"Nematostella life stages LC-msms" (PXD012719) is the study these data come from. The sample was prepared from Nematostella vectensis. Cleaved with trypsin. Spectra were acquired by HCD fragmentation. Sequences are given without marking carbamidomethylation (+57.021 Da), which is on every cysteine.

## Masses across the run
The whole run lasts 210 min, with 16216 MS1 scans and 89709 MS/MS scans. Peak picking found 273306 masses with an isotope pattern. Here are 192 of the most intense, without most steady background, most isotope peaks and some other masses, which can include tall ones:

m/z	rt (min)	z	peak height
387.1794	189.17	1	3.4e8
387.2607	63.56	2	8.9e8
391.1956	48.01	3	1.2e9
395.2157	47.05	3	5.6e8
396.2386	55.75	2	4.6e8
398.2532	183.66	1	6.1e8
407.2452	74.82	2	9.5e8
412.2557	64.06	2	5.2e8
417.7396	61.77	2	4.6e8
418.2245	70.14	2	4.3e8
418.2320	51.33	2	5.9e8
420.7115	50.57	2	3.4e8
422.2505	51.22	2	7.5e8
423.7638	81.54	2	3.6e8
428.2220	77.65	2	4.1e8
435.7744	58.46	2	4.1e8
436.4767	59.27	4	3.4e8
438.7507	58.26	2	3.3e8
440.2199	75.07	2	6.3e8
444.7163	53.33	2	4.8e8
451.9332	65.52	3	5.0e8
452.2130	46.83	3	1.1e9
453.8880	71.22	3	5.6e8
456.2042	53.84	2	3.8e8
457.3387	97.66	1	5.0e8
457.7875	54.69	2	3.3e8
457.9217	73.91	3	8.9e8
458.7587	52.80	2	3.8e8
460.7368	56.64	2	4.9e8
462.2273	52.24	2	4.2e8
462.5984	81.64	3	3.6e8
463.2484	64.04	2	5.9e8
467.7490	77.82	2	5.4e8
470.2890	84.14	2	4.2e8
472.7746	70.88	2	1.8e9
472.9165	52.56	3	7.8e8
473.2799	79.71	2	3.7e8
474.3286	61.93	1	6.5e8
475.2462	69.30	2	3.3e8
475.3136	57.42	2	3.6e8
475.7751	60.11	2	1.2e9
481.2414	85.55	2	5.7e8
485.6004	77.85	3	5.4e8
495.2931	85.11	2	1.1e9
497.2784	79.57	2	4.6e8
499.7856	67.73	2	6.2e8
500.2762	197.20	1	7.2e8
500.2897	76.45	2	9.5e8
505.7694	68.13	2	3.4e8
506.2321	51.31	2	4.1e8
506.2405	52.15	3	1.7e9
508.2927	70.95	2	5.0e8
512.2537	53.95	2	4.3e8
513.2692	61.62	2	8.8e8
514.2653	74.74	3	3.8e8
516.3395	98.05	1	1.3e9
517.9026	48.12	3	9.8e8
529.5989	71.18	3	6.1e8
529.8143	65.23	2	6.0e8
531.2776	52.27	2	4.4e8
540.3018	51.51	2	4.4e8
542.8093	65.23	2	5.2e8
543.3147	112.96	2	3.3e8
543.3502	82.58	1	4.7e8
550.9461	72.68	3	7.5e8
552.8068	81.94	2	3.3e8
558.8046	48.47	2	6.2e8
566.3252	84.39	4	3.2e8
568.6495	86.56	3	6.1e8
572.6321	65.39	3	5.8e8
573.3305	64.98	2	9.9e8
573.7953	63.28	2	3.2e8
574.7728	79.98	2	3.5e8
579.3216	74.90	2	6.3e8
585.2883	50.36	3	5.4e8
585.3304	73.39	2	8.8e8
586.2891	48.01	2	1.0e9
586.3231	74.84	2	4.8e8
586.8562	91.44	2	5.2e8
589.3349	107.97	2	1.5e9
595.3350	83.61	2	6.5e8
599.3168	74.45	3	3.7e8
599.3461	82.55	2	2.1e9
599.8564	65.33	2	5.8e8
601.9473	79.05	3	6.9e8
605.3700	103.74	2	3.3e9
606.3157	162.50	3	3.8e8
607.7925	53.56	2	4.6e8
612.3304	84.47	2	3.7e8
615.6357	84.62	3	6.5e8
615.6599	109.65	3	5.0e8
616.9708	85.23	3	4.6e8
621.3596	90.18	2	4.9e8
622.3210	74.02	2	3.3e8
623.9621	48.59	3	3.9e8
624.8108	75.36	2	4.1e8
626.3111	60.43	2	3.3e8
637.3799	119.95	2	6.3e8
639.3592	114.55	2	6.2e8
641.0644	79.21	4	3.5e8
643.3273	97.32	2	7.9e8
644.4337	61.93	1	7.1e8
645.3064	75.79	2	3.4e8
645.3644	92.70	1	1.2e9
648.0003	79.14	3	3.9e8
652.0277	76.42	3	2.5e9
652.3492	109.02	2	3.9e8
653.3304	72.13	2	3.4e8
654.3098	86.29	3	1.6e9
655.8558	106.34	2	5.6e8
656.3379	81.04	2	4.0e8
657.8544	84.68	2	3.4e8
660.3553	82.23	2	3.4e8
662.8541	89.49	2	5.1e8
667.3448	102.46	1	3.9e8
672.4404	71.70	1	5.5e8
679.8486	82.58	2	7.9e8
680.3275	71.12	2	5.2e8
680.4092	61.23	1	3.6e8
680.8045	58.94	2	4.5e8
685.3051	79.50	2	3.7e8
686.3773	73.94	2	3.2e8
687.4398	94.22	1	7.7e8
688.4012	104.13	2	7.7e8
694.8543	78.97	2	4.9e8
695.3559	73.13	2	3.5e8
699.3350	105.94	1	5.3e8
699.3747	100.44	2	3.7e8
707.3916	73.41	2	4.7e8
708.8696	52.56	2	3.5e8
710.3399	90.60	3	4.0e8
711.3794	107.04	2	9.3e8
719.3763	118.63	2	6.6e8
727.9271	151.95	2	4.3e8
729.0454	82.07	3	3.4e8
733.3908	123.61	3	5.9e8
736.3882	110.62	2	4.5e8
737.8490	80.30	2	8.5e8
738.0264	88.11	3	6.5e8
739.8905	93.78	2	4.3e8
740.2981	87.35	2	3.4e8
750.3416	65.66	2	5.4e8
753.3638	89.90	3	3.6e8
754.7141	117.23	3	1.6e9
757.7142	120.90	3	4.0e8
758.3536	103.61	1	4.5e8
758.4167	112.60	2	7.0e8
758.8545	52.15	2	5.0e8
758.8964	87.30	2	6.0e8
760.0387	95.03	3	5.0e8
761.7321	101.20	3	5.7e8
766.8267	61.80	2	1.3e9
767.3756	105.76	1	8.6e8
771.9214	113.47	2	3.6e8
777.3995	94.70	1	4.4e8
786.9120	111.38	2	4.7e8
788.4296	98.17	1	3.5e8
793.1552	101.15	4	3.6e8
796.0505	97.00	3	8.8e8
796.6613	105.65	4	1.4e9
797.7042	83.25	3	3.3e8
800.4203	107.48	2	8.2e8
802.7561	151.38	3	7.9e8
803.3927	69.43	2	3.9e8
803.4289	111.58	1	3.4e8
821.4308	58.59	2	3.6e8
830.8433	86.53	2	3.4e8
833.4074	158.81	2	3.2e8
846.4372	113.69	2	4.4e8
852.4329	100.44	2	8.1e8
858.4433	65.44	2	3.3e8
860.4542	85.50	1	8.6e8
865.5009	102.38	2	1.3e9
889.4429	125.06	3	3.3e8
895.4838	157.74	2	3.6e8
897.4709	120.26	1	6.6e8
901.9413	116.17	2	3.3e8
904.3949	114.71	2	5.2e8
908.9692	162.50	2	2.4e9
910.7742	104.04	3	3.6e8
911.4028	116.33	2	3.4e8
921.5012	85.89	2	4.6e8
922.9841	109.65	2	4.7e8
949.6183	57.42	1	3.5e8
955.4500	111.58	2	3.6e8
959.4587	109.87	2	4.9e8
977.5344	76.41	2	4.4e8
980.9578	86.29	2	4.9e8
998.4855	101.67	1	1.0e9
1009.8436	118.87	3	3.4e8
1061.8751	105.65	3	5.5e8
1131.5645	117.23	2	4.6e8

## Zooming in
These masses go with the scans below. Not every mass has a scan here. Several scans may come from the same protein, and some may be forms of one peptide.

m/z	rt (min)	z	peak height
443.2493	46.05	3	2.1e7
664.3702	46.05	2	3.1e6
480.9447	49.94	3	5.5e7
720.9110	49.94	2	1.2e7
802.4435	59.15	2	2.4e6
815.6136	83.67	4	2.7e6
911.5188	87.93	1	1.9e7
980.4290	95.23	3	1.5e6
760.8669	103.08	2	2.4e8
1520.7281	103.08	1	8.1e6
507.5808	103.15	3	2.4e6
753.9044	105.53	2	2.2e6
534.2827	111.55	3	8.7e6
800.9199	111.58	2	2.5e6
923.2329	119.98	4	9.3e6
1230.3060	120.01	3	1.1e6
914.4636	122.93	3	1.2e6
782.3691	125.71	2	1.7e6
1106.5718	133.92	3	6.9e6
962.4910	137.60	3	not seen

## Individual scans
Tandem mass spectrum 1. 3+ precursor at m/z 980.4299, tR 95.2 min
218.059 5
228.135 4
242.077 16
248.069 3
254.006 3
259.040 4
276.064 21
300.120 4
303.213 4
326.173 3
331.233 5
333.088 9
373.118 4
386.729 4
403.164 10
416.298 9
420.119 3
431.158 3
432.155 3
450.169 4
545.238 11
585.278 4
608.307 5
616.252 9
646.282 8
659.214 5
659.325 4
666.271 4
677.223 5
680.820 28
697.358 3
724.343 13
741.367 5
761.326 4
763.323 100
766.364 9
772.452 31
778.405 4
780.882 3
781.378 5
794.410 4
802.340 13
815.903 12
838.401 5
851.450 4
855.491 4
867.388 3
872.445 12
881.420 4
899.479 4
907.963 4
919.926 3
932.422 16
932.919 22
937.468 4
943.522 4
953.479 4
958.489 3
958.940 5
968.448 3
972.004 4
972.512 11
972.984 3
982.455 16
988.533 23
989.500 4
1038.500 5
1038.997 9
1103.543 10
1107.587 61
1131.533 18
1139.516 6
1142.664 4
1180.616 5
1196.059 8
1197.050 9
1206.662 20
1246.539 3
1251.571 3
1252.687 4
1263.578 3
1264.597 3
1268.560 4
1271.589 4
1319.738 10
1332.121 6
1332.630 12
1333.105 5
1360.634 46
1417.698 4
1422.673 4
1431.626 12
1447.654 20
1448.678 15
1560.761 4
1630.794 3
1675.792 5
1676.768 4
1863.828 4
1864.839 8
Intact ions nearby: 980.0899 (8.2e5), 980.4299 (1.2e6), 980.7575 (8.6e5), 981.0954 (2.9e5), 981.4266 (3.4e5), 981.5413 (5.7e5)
Leading candidate: DCGSQEGEIVGMDISPCDSEPCVLKR isolated at M+1
Estimated confidence: very strong
Identified fragments: 1360.634 [y11] | 772.452 [y6] | 680.820 [y11^2] | 988.533 [y8] | 932.919 [y16^2 iso1] | 276.064 [b2] | 1447.654 [y12] | 1131.533 [y20^2] | 932.422 [y16^2] | 724.343 [y12^2] | 1332.630 [y24^2 iso1] | 1103.543 [y9] | 403.164 [int. VGMD] | 333.088 [b3] | 1038.997 [y18^2 iso1] | 416.298 [y3] | 1864.839 [y16 iso1] | 1196.059 [y21^2] | 1332.121 [y24^2] | 1038.500 [y18^2] | 677.223 [b6] | 838.401 [y14^2] | 781.378 [y13^2 iso1] | 1675.792 [y14] | 659.214 [b6-18] | 373.118 [int. PCD] | 303.213 [y2] | 1863.828 [y16] | 386.729 [y6^2] | 1560.761 [y13] | 1251.571 [y22-17^2] | 420.119 [b4] | 1263.578 [y10] | 1246.539 [y10-17] | 780.882 [y13^2] | 248.069 [a2]

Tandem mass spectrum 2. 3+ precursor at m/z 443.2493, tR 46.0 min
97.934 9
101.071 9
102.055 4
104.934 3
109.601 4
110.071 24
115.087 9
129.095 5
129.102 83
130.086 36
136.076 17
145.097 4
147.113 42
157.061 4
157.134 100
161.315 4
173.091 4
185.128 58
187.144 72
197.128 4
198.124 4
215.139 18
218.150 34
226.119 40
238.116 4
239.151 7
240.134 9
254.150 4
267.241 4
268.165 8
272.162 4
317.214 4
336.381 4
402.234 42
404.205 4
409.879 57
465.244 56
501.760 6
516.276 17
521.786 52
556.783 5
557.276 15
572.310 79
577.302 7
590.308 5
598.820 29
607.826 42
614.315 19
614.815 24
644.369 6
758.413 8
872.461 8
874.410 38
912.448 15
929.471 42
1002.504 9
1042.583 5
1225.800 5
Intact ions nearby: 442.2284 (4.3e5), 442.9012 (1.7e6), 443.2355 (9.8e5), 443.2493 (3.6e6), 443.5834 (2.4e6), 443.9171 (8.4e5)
Leading candidate: LATLGNNKNPSAK
Estimated confidence: very strong
Identified fragments: 157.134 [a2] | 129.102 [y1-18] | 572.310 [y11^2] | 187.144 [int. TL-28] | 185.128 [b2] | 465.244 [y9^2] | 521.786 [y10^2] | 147.113 [y1] | 607.826 [y12^2] | 929.471 [y9] | 402.234 [y4] | 130.086 [y1-17] | 218.150 [y2] | 598.820 [y12-18^2] | 215.139 [int. TL] | 516.276 [y5] | 912.448 [y9-17] | 268.165 [b3-18] | 758.413 [y7] | 872.461 [y8] | 644.369 [y6] | 254.150 [int. TLG-18] | 197.128 [int. TL-18] | 145.097 [int. AT-28] | 173.091 [int. AT] | 272.162 [int. TLG]

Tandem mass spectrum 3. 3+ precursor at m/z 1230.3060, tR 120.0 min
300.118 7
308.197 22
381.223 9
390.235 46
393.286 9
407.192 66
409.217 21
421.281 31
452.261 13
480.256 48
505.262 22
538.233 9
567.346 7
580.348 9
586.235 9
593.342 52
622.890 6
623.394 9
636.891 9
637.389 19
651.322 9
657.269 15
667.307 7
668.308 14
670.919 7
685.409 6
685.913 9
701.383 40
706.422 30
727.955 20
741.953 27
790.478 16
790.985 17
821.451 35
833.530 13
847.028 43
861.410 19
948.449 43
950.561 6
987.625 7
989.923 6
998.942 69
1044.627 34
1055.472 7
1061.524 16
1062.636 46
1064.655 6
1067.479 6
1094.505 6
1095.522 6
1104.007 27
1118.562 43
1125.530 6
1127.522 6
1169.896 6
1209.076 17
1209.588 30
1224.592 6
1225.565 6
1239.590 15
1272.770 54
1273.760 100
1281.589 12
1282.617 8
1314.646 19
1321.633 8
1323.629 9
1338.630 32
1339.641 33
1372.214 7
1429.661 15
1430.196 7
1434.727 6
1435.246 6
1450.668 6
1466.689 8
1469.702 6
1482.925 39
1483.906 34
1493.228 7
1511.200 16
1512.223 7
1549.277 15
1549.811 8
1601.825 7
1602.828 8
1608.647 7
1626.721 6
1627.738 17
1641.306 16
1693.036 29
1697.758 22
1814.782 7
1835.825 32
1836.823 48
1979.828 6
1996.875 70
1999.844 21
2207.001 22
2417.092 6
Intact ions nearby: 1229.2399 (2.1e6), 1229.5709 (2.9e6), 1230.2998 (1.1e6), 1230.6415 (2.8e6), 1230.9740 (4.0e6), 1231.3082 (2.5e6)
Leading candidate: LSAHAIIDKLPLPLPIPSDACQGYGLSCPVDSGVK
Estimated confidence: very strong
Identified fragments: 1996.875 [y19] | 998.942 [y19^2] | 1272.770 [b12] | 593.342 [b6] | 480.256 [b5] | 1062.636 [b10] | 390.235 [y4] | 847.028 [b16^2] | 1118.562 [y11] | 948.449 [y9] | 701.383 [y7] | 1482.925 [b14] | 821.451 [b8] | 1044.627 [b10-18] | 1339.641 [y13 iso1] | 1338.630 [y13] | 421.281 [int. LPLP] | 706.422 [b7] | 1209.588 [y23^2 iso1] | 1693.036 [b16] | 741.953 [b14^2] | 1104.007 [y21^2] | 505.262 [y5] | 1697.758 [y16] | 308.197 [int. PLP] | 2207.001 [y21] | 409.217 [b4] | 861.410 [y8] | 1209.076 [y23^2] | 790.985 [b15^2 iso1] | 1061.524 [y10] | 790.478 [b15^2] | 1641.306 [b31-18^2] | 452.261 [a5] | 1281.589 [y12] | 636.891 [b12^2] | 685.913 [b13^2 iso1] | 580.348 [b11^2] | 381.223 [a4] | 1321.633 [y13-17] | 1466.689 [y14] | 300.118 [int. PSD] | 1055.472 [y20^2] | 1979.828 [y19-17] | 685.409 [b13^2] | 1434.727 [y27^2] | 1626.721 [y15] | 989.923 [y19-18^2]

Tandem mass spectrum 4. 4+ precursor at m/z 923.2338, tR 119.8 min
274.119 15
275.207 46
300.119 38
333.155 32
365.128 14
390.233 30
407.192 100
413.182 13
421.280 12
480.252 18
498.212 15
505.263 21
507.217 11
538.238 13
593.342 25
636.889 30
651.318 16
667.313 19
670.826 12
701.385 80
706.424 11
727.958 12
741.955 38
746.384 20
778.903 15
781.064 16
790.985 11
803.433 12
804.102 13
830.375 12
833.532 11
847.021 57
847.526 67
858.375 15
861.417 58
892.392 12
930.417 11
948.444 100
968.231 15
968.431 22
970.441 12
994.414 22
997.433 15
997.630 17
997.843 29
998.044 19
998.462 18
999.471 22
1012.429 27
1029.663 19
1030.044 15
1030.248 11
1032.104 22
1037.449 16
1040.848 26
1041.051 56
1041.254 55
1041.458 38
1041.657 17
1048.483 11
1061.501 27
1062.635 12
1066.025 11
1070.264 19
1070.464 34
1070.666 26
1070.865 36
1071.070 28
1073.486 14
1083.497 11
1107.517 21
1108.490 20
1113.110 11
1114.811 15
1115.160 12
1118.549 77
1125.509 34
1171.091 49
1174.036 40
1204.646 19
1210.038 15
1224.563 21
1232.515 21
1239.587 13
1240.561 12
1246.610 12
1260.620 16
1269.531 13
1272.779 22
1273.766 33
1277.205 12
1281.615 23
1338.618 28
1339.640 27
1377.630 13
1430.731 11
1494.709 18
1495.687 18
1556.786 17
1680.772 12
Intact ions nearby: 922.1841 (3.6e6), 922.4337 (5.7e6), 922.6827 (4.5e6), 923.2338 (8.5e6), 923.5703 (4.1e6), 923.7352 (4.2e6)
Leading candidate: LSAHAIIDKLPLPLPIPSDACQGYGLSCPVDSGVK isolated at M+1
Estimated confidence: strong
Identified fragments: 948.444 [y9] | 701.385 [y7] | 1118.549 [y11] | 847.526 [b16^2 iso1] | 861.417 [y8] | 847.021 [b16^2] | 300.119 [int. PSD] | 741.955 [b14^2] | 636.889 [b12^2] | 390.233 [y4] | 1338.618 [y13] | 593.342 [b6] | 1281.615 [y12] | 1032.104 [b20^2] | 1272.779 [b12] | 505.263 [y5] | 1204.646 [b23^2] | 480.252 [b5] | 803.433 [b23^3] | 1062.635 [b10] | 1277.205 [b24-18^2] | 421.280 [int. LPLP] | 930.417 [y9-18] | 706.424 [b7]

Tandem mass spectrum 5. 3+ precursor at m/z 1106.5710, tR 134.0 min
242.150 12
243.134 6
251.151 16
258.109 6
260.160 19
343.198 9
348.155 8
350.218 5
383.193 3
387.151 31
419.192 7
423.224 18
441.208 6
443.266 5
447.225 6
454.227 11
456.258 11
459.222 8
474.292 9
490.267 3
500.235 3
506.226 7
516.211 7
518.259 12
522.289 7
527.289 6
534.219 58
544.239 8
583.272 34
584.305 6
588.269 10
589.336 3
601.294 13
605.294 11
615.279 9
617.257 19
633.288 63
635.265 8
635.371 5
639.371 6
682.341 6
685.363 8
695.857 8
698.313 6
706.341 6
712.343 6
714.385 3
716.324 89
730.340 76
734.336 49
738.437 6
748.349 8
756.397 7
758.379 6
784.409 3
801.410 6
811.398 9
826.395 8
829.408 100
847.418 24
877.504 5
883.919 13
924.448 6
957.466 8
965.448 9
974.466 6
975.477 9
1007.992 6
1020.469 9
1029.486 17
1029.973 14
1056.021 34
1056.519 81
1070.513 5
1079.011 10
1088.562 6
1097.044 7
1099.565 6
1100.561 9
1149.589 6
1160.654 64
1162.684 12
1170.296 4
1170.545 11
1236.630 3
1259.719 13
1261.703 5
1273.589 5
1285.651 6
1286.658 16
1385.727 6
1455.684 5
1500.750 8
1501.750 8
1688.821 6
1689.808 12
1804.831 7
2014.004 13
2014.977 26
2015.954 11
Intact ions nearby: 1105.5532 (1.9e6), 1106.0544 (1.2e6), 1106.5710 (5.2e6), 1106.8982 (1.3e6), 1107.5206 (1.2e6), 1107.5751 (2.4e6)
Leading candidate: unassigned

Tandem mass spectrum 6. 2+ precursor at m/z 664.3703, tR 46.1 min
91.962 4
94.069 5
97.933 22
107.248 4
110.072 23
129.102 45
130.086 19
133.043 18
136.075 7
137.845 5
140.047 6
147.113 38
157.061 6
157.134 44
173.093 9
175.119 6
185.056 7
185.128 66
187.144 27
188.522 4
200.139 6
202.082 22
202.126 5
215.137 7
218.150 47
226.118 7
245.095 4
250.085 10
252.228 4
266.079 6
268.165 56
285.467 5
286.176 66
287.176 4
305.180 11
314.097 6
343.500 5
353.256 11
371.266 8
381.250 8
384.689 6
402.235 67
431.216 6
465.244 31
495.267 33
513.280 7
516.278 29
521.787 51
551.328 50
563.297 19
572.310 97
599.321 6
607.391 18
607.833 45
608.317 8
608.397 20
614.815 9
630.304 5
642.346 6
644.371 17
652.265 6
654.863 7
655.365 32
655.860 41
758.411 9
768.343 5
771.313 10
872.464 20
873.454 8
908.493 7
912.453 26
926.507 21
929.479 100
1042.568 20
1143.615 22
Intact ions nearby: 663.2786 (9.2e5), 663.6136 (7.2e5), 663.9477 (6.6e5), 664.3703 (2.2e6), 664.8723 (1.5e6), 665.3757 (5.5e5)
Same neutral mass as scan 2, in a different charge state and at about the same time. Shared peaks include that scan's y6, y7, y8, y9, y9^2, y10^2, y11^2 and y12^2.
Leading candidate: LATLGNNKNPSAK
Estimated confidence: very strong
Identified fragments: 929.479 [y9] | 572.310 [y11^2] | 402.235 [y4] | 286.176 [b3] | 185.128 [b2] | 268.165 [b3-18] | 521.787 [y10^2] | 218.150 [y2] | 607.833 [y12^2] | 129.102 [y1-18] | 157.134 [a2] | 655.860 [p-17^2] | 147.113 [y1] | 655.365 [p-18^2] | 465.244 [y9^2] | 516.278 [y5] | 187.144 [int. TL-28] | 912.453 [y9-17] | 1143.615 [y11] | 926.507 [b9] | 872.464 [y8] | 1042.568 [y10] | 130.086 [y1-17] | 644.371 [y6] | 305.180 [y3] | 758.411 [y7] | 173.093 [int. AT] | 381.250 [b4-18] | 908.493 [b9-18] | 215.137 [int. TL] | 599.321 [y12-17^2] | 200.139 [y2-18]

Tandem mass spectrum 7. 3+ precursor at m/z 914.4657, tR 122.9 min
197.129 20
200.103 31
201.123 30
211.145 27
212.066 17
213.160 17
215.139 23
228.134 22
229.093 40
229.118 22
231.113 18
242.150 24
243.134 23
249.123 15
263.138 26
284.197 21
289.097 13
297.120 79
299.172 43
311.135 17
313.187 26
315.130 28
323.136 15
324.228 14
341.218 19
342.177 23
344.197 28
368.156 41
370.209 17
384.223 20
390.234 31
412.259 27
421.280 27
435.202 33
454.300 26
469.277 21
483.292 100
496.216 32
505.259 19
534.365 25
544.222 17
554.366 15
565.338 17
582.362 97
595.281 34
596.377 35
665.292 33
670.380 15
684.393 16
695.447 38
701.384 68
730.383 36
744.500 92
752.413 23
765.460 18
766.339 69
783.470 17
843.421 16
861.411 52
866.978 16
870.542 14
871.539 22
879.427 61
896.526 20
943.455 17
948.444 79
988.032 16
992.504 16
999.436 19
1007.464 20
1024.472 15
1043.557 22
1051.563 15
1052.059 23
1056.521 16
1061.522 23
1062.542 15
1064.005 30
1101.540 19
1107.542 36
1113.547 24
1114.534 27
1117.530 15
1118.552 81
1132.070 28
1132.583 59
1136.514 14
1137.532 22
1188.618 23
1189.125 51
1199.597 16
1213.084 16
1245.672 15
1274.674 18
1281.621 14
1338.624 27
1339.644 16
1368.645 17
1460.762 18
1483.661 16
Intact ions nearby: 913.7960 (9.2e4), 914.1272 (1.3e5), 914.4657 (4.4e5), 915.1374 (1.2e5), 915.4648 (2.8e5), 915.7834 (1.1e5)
Leading candidate: LPLPLPIPSDACQGYGLSCPVDSGVK isolated at M+1
Estimated confidence: very strong
Identified fragments: 744.500 [b7] | 1118.552 [y11] | 948.444 [y9] | 701.384 [y7] | 861.411 [y8] | 390.234 [y4] | 421.280 [b4] | 211.145 [b2] | 1338.624 [y13] | 534.365 [b5] | 1061.522 [y10] | 505.259 [y5] | 1274.674 [b12] | 1281.621 [y12] | 324.228 [b3]

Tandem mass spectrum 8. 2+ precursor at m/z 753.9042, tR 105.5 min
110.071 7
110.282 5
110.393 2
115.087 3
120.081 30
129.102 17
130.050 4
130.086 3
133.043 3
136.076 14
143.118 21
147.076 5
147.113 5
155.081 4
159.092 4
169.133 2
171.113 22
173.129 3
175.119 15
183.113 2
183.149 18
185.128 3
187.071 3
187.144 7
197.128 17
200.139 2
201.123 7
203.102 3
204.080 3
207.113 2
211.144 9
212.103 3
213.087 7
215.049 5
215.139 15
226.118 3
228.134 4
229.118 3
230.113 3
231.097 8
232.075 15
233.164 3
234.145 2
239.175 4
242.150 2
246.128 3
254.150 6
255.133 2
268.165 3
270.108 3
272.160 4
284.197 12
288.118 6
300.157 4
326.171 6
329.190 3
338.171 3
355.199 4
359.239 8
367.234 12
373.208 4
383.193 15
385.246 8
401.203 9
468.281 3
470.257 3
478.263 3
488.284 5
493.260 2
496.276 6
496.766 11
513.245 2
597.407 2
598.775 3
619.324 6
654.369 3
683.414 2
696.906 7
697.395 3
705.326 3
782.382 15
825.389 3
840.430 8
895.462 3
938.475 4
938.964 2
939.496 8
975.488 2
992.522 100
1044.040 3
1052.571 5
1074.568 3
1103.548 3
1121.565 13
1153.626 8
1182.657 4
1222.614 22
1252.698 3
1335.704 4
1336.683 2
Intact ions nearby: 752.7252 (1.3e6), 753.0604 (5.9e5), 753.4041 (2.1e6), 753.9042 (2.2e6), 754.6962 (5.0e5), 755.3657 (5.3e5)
Leading candidate: GIITEPIYMEAIR isolated at M+1
Estimated confidence: very strong
Identified fragments: 992.522 [y8] | 171.113 [b2] | 1222.614 [y10] | 143.118 [a2] | 183.149 [int. PI-28] | 197.128 [int. IT-18] | 215.139 [int. IT] | 175.119 [y1] | 782.382 [y6] | 136.076 [Y immonium] | 1121.565 [y9] | 367.234 [b4-18] | 284.197 [b3] | 496.766 [y8^2] | 211.144 [int. PI] | 231.097 [int. TE] | 359.239 [y3] | 385.246 [b4] | 187.144 [int. IT-28] | 213.087 [int. TE-18] | 496.276 [b5-18] | 619.324 [y5] | 488.284 [y4] | 1335.704 [y11] | 203.102 [int. TE-28] | 705.326 [int. PIYMEA] | 185.128 [int. AI] | 1103.548 [y9-18] | 975.488 [y8-17]

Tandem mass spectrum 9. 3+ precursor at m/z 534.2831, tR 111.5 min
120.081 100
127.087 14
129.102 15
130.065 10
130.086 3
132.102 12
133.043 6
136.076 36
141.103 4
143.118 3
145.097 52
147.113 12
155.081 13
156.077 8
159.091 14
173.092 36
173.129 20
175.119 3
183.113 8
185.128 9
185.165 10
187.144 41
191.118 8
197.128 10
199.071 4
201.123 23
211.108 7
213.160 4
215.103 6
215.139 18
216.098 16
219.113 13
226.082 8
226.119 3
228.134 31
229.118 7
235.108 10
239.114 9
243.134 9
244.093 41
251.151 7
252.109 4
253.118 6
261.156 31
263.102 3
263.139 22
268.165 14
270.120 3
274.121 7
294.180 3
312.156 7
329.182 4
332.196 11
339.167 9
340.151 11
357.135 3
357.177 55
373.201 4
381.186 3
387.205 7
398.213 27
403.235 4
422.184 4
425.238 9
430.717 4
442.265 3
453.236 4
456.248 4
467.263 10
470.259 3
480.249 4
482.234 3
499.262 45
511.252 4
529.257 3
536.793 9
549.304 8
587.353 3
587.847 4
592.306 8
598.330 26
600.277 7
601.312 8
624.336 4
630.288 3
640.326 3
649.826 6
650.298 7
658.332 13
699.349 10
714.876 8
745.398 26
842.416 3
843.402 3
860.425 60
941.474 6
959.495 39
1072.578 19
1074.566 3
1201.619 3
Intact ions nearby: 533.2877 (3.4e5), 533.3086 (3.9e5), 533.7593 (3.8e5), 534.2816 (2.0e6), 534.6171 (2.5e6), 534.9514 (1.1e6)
Leading candidate: ATLNELVDFVTHNK
Estimated confidence: very strong
Identified fragments: 120.081 [F immonium] | 860.425 [y7] | 357.177 [int. LNE] | 145.097 [a2] | 499.262 [y4] | 244.093 [int. NE] | 187.144 [int. TL-28] | 959.495 [y8] | 173.092 [b2] | 261.156 [y2] | 228.134 [int. LN] | 398.213 [y3] | 598.330 [y5] | 745.398 [y6] | 201.123 [int. VT] | 173.129 [int. VT-28] | 1072.578 [y9] | 215.139 [int. TL] | 216.098 [int. NE-28] | 129.102 [y1-18] | 268.165 [b3-18] | 155.081 [b2-18] | 658.332 [y11^2] | 147.113 [y1] | 185.165 [int. LV-28] | 235.108 [int. DF-28] | 197.128 [int. TL-18] | 239.114 [int. TH] | 243.134 [int. EL] | 536.793 [y9^2] | 339.167 [int. LNE-18] | 601.312 [y10^2] | 592.306 [y10-18^2] | 183.113 [int. VT-18] | 714.876 [y12^2] | 226.082 [int. NE-18] | 649.826 [y11-17^2] | 941.474 [y8-18] | 215.103 [int. VD] | 329.182 [int. TLN] | 624.336 [b6-18] | 480.249 [y8^2] | 511.252 [b5-18] | 252.109 [int. HN] | 373.201 [y6^2] | 430.717 [y7^2] | 456.248 [int. NELV] | 213.160 [int. LV] | 130.086 [y1-17] | 381.186 [y3-17] | 843.402 [y7-17] | 1201.619 [y10] | 529.257 [b5] | 470.259 [int. LNEL] | 842.416 [y7-18] | 263.102 [int. DF] | 482.234 [y4-17]

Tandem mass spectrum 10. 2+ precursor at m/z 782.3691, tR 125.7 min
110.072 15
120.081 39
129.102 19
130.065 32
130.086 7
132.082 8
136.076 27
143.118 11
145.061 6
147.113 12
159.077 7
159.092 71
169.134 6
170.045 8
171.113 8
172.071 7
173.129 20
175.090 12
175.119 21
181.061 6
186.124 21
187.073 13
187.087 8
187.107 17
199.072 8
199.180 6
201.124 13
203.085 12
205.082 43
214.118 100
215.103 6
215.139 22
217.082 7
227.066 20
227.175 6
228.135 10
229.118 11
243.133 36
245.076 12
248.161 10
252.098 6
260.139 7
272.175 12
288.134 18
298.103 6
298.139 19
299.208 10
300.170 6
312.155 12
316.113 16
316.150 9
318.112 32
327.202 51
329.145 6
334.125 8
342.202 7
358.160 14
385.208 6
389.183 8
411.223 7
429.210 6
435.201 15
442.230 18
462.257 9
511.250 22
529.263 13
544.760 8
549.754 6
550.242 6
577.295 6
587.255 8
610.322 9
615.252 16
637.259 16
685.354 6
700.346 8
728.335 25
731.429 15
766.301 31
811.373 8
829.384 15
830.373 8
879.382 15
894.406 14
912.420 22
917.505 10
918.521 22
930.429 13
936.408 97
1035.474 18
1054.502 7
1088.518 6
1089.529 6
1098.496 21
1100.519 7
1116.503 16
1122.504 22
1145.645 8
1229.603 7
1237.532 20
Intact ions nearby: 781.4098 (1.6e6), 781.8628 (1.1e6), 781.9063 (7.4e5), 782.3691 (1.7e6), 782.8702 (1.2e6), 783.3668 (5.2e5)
Leading candidate: [Carbamyl]-GILDSVGIESDMER
Estimated confidence: strong
Identified fragments: 214.118 [b2] | 936.408 [y8] | 327.202 [b3] | 766.301 [y6] | 1122.504 [y10] | 511.250 [b5-18] | 186.124 [a2] | 175.119 [y1] | 1237.532 [y11] | 298.139 [int. LDS-18] | 442.230 [b4] | 1035.474 [y9] | 637.259 [y5] | 435.201 [y3] | 879.382 [y7] | 529.263 [b5] | 299.208 [a3] | 316.150 [int. LDS] | 610.322 [b6-18] | 342.202 [int. ILD] | 685.354 [b7]

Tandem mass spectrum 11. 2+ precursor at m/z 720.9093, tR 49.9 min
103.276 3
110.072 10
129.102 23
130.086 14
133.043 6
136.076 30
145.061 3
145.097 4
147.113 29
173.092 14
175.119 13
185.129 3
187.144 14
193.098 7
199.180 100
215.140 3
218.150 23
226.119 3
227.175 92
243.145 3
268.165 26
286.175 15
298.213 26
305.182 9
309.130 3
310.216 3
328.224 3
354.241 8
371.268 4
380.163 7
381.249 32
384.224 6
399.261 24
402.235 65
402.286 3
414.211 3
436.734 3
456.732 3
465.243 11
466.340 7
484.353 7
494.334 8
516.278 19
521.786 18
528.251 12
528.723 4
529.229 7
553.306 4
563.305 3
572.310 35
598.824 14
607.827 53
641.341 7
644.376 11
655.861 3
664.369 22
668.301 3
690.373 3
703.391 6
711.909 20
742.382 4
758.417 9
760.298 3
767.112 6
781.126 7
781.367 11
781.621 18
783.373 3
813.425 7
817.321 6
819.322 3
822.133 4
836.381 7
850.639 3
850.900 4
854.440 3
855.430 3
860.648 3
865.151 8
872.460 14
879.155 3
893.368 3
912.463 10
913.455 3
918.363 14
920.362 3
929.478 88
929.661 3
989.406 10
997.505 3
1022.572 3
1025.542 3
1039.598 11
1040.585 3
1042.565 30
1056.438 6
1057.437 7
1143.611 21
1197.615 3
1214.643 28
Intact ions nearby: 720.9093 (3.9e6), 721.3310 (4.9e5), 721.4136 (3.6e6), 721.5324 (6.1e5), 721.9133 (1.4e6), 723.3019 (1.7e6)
Against scan 2, this peptide measures about 113.08 Da heavier. The peaks in common include scan 2's y6, y7, y8, y9, y9^2, y10^2, y11^2 and y12^2. Moved by the same mass: scan 2's b2 to 298.213 (b3 here).
Leading candidate: LLATLGNNKNPSAK
Estimated confidence: very strong
Identified fragments: 199.180 [a2] | 227.175 [b2] | 929.478 [y9] | 402.235 [y4] | 607.827 [y12^2] | 572.310 [y11^2] | 381.249 [b4-18] | 1042.565 [y10] | 147.113 [y1] | 1214.643 [y12] | 268.165 [int. LAT-18] | 298.213 [b3] | 399.261 [b4] | 218.150 [y2] | 129.102 [y1-18] | 664.369 [y13^2] | 1143.611 [y11] | 711.909 [p-18^2] | 516.278 [y5] | 521.786 [y10^2] | 286.175 [int. LAT] | 598.824 [y12-18^2] | 872.460 [y8] | 173.092 [int. AT] | 130.086 [y1-17] | 187.144 [int. TL-28] | 465.243 [y9^2] | 644.376 [y6] | 1039.598 [b10] | 305.182 [y3] | 758.417 [y7] | 494.334 [b5-18] | 384.224 [y4-18] | 145.097 [int. AT-28] | 371.268 [a4] | 1022.572 [b10-17] | 215.140 [int. TL] | 563.305 [y11-18^2] | 655.861 [y13-17^2] | 414.211 [int. GNNK] | 185.129 [int. LA] | 1025.542 [y10-17] | 243.145 [int. NK] | 1197.615 [y12-17] | 436.734 [y8^2] | 456.732 [y9-17^2] | 855.430 [y8-17]

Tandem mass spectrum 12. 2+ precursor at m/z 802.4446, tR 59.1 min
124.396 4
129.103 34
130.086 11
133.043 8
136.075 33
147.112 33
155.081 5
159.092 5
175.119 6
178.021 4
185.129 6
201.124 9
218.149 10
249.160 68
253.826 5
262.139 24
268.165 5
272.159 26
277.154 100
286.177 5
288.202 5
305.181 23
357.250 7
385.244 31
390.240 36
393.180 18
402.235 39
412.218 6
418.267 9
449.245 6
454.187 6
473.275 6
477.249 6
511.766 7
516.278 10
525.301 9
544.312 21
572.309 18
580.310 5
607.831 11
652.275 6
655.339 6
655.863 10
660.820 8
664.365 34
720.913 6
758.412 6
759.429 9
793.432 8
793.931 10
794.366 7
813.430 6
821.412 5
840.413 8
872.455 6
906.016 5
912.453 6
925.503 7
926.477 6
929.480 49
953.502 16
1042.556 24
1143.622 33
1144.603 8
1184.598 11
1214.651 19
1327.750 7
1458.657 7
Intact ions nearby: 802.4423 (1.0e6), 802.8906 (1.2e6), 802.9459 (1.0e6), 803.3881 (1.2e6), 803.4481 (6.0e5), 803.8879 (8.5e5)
Against scan 11, this peptide measures about 163.07 Da heavier. The peaks in common include that scan's y8, y9, y10, y11, y11^2, y12, y12^2 and y13^2. Shifted by that mass: scan 11's b2 to 390.240 (b3 here).
Leading candidate: YLLATLGNNKNPSAK
Estimated confidence: very strong
Identified fragments: 277.154 [b2] | 249.160 [a2] | 929.480 [y9] | 402.235 [y4] | 390.240 [b3] | 129.103 [y1-18] | 664.365 [y13^2] | 147.112 [y1] | 1143.622 [y11] | 136.075 [Y immonium] | 272.159 [int. TLG] | 1042.556 [y10] | 305.181 [y3] | 544.312 [b5-18] | 1214.651 [y12] | 572.309 [y11^2] | 607.831 [y12^2] | 130.086 [y1-17] | 218.149 [y2] | 516.278 [y5] | 655.863 [y13-17^2] | 793.931 [p-17^2] | 201.124 [y2-17] | 793.432 [p-18^2] | 1327.750 [y13] | 872.455 [y8] | 912.453 [y9-17] | 758.412 [y7] | 720.913 [y14^2] | 185.129 [int. LA] | 268.165 [int. LAT-18] | 286.177 [int. LAT]

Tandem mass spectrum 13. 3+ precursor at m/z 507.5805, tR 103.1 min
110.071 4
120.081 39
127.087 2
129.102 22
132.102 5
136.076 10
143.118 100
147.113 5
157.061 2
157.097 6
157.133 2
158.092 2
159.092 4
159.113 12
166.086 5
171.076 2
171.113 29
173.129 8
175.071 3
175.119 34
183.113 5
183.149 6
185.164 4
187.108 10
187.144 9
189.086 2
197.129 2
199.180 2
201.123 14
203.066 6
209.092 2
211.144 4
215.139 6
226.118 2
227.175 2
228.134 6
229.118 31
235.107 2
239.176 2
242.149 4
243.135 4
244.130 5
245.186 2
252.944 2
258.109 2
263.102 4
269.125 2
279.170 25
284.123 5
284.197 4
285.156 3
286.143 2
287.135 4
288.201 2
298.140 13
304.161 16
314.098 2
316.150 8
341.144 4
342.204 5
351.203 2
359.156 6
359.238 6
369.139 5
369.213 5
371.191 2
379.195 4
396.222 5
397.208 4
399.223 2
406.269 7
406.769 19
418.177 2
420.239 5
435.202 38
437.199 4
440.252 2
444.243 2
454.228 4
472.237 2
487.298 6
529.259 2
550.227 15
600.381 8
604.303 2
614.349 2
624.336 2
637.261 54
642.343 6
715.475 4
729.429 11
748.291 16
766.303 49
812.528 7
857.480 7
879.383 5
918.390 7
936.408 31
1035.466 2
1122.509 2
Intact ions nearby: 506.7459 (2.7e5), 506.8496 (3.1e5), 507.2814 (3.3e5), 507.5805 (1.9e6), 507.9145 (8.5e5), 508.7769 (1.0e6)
Relative to scan 10, this peptide measures about 43.00 Da lighter. Shared peaks include scan 10's y1, y3, y5, y6, y7, y8, y9 and y10. Moved by the same mass: that scan's b2 to 171.113, b3 to 284.197, b4 to 399.223, b7 to 642.343.
Leading candidate: GILDSVGIESDMER
Estimated confidence: very strong
Identified fragments: 143.118 [a2] | 637.261 [y5] | 766.303 [y6] | 435.202 [y3] | 175.119 [y1] | 229.118 [int. LD] | 936.408 [y8] | 171.113 [b2] | 129.102 [int. VG-28] | 304.161 [y2] | 748.291 [y6-18] | 550.227 [y4] | 201.123 [int. LD-28] | 298.140 [int. LDS-18] | 159.113 [int. SV-28] | 187.108 [int. SV] | 316.150 [int. LDS] | 918.390 [y8-18] | 359.156 [int. DSVG] | 642.343 [b7] | 203.066 [int. DS] | 157.097 [int. VG] | 215.139 [int. IE-28] | 244.130 [int. SVG] | 879.383 [y7] | 342.204 [int. ILD] | 243.135 [int. IE] | 287.135 [y2-17] | 284.197 [b3] | 175.071 [int. DS-28] | 1035.466 [y9] | 624.336 [b7-18] | 199.180 [int. IL-28] | 614.349 [a7] | 226.118 [int. SVG-18] | 158.092 [y1-17] | 399.223 [b4] | 1122.509 [y10] | 418.177 [y3-17] | 227.175 [int. IL]

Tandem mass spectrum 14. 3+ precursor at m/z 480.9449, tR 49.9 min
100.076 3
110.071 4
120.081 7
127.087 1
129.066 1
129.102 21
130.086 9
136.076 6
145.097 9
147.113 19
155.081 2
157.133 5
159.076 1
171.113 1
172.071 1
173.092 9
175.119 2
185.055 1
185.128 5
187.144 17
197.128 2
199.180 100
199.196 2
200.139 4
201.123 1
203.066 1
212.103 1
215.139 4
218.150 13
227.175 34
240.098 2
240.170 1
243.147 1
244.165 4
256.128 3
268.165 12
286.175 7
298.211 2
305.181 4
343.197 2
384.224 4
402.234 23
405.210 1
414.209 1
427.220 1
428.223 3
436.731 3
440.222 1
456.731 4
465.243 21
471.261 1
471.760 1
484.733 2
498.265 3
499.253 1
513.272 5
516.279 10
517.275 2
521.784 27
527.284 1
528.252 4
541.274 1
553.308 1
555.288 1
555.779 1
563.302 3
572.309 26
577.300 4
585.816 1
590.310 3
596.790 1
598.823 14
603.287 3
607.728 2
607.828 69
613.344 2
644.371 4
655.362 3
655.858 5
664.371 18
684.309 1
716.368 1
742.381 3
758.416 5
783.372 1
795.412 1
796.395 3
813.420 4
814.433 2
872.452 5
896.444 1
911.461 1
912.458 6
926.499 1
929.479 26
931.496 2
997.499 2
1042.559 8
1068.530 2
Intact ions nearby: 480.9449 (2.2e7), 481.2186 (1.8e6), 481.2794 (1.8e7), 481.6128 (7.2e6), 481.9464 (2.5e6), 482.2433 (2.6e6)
Same neutral mass as scan 11, at another charge and at about the same time. The peaks in common include that scan's y8^2, y9, y9^2, y10, y10^2, y11^2, y12^2 and y13^2.
Leading candidate: LLATLGNNKNPSAK
Estimated confidence: very strong
Identified fragments: 199.180 [a2] | 607.828 [y12^2] | 227.175 [b2] | 521.784 [y10^2] | 572.309 [y11^2] | 929.479 [y9] | 402.234 [y4] | 129.102 [y1-18] | 465.243 [y9^2] | 147.113 [y1] | 664.371 [y13^2] | 187.144 [int. TL-28] | 598.823 [y12-18^2] | 218.150 [y2] | 268.165 [int. LAT-18] | 516.279 [y5] | 145.097 [int. AT-28] | 173.092 [int. AT] | 130.086 [y1-17] | 1042.559 [y10] | 286.175 [int. LAT] | 912.458 [y9-17] | 157.133 [int. LA-28] | 655.858 [y13-17^2] | 185.128 [int. LA] | 513.272 [y10-17^2] | 758.416 [y7] | 872.452 [y8] | 644.371 [y6] | 200.139 [y2-18] | 305.181 [y3] | 215.139 [int. TL] | 384.224 [y4-18] | 456.731 [y9-17^2] | 563.302 [y11-18^2] | 655.362 [y13-18^2] | 436.731 [y8^2] | 256.128 [int. PSA] | 428.223 [y8-17^2] | 498.265 [y5-18] | 155.081 [int. AT-18] | 298.211 [b3] | 197.128 [int. TL-18] | 343.197 [int. ATLG] | 499.253 [y5-17] | 171.113 [int. LG] | 414.209 [int. GNNK] | 159.076 [int. SA] | 911.461 [y9-18] | 201.123 [y2-17] | 212.103 [int. NP] | 172.071 [int. GN] | 243.147 [int. NK]

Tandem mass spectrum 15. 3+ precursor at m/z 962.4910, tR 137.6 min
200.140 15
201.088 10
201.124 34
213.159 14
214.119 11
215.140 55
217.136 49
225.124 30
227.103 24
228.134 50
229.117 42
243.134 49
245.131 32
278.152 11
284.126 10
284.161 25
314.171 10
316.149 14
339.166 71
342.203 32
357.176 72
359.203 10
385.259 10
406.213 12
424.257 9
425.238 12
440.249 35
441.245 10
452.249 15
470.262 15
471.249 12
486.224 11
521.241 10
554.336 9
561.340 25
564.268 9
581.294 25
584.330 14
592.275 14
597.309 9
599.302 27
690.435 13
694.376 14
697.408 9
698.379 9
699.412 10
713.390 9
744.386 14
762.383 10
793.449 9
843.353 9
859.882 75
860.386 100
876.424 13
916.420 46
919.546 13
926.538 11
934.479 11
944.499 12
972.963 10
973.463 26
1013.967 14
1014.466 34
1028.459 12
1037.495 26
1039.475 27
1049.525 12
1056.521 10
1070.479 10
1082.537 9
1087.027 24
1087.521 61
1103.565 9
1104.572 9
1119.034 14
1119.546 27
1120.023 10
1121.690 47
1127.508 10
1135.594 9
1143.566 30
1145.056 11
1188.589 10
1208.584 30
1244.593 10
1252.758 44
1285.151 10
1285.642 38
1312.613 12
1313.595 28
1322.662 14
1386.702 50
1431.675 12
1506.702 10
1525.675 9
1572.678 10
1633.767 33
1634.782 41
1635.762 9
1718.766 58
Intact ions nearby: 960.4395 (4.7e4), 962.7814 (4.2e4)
Leading candidate: EINLEIVEILPDGHCLYNAVADQMK isolated at M+1
Estimated confidence: strong
Identified fragments: 860.386 [y15^2 iso1] | 859.882 [y15^2] | 357.176 [b3] | 339.166 [b3-18] | 1087.521 [y19^2 iso1] | 1718.766 [y15] | 215.140 [a2] | 243.134 [b2] | 916.420 [y16^2] | 342.203 [int. EIV] | 1143.566 [y20^2] | 225.124 [b2-18] | 599.302 [b5] | 1039.475 [y9] | 1037.495 [y18^2] | 973.463 [y17^2 iso1] | 581.294 [b5-18] | 1087.027 [y19^2] | 452.249 [b4-18] | 470.262 [b4] | 592.275 [y5] | 694.376 [b6-18] | 876.424 [y8] | 406.213 [y3] | 1431.675 [y12-18] | 1312.613 [y11] | 471.249 [int. EIVE] | 278.152 [y2] | 762.383 [y7] | 521.241 [y4] | 1506.702 [y13] | 972.963 [y17^2] | 793.449 [b7-18]

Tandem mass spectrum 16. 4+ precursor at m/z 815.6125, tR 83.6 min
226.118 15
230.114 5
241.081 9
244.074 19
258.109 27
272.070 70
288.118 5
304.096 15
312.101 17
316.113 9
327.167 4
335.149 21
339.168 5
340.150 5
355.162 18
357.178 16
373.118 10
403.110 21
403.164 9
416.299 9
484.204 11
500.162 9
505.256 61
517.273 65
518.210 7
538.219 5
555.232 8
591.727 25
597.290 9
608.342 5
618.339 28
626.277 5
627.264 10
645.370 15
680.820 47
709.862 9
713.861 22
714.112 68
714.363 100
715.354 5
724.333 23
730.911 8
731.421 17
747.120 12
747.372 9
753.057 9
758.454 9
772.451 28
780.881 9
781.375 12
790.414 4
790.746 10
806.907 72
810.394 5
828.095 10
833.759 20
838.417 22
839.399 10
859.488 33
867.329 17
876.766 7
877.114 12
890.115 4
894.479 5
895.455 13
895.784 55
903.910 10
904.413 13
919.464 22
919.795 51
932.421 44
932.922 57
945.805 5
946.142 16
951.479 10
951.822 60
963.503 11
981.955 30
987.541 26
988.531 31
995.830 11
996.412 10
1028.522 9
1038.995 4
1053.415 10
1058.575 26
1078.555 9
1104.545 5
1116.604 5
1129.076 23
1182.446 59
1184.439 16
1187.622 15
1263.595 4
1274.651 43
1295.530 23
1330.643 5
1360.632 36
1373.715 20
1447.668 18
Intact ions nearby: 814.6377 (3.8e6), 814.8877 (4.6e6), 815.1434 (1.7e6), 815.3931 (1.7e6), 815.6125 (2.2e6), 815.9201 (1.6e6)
Leading candidate: YRDCGSQEGEIVGMDISPCDSEPCVLKR isolated at M+2
Estimated confidence: strong
Identified fragments: 1182.446 [b10] | 932.922 [y16^2 iso1] | 680.820 [y11^2] | 932.421 [y16^2] | 1360.632 [y11] | 988.531 [y8] | 981.955 [y17^2] | 772.451 [y6] | 591.727 [b10^2] | 1295.530 [b11] | 724.333 [y12^2] | 1447.668 [y12] | 867.329 [b7] | 304.096 [int. GMD] | 904.413 [y15^2 iso1] | 903.910 [y15^2] | 1053.415 [b9] | 373.118 [int. PCD] | 416.299 [y3] | 316.113 [int. EGE] | 780.881 [y13^2] | 403.164 [int. VGMD] | 1263.595 [y10]

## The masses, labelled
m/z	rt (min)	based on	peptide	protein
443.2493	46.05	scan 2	LATLGNNKNPSAK	Large ribosomal subunit protein P2 (A7RLY2)
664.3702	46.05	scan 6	LATLGNNKNPSAK	Large ribosomal subunit protein P2 (A7RLY2)
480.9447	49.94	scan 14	LLATLGNNKNPSAK	Large ribosomal subunit protein P2 (A7RLY2)
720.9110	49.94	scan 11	LLATLGNNKNPSAK	Large ribosomal subunit protein P2 (A7RLY2)
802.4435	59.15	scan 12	YLLATLGNNKNPSAK	Large ribosomal subunit protein P2 (A7RLY2)
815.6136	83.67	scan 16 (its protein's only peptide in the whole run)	YRDCGSQEGEIVGMDISPCDSEPCVLKR isolated at M+2	npc2-3 (rests on one peptide)
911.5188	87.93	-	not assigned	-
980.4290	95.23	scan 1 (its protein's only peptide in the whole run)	DCGSQEGEIVGMDISPCDSEPCVLKR isolated at M+1	npc2-3 (rests on one peptide)
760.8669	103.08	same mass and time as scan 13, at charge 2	GILDSVGIESDMER	Large ribosomal subunit protein P2 (A7RLY2)
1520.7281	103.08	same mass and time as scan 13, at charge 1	GILDSVGIESDMER	Large ribosomal subunit protein P2 (A7RLY2)
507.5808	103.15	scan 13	GILDSVGIESDMER	Large ribosomal subunit protein P2 (A7RLY2)
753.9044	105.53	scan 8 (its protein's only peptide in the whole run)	GIITEPIYMEAIR isolated at M+1	Serine/threonine protein phosphatase 2A regulatory subunit (A7SZY8) (rests on one peptide)
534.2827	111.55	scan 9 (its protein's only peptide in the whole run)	ATLNELVDFVTHNK	Serine/threonine protein phosphatase 2A regulatory subunit (A7SZY8) (rests on one peptide)
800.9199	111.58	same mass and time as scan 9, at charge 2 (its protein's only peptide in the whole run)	ATLNELVDFVTHNK	Serine/threonine protein phosphatase 2A regulatory subunit (A7SZY8) (rests on one peptide)
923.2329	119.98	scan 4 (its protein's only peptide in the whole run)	LSAHAIIDKLPLPLPIPSDACQGYGLSCPVDSGVK isolated at M+1	npc2-3 (rests on one peptide)
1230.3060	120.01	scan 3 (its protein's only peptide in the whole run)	LSAHAIIDKLPLPLPIPSDACQGYGLSCPVDSGVK	npc2-3 (rests on one peptide)
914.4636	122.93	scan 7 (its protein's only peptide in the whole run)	LPLPLPIPSDACQGYGLSCPVDSGVK isolated at M+1	npc2-3 (rests on one peptide)
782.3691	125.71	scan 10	[Carbamyl]-GILDSVGIESDMER	Large ribosomal subunit protein P2 (A7RLY2)
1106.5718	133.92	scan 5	not assigned	-
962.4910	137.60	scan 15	EINLEIVEILPDGHCLYNAVADQMK isolated at M+1	ubiquitinyl hydrolase 1 (A7RRA0)

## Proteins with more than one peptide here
- Scans 1, 3, 4, 7 and 16: 4 peptides of Niemann-Pick type C2 sterol transporter 3 (npc2-3, A7RYC7). These scans cover residues 12-39 and 60-94 of its 137 residues.
- Scans 2, 6, 10, 11, 12, 13 and 14: 4 peptides of Large ribosomal subunit protein P2 (NEMVEDRAFT_v1g160310, A7RLY2). These scans cover residues 7-21 and 25-38 of its 113 residues.
- Scans 8 and 9: 2 peptides of Serine/threonine protein phosphatase 2A regulatory subunit (NEMVEDRAFT_v1g220177, A7SZY8). These scans cover residues 60-86 of its 407 residues.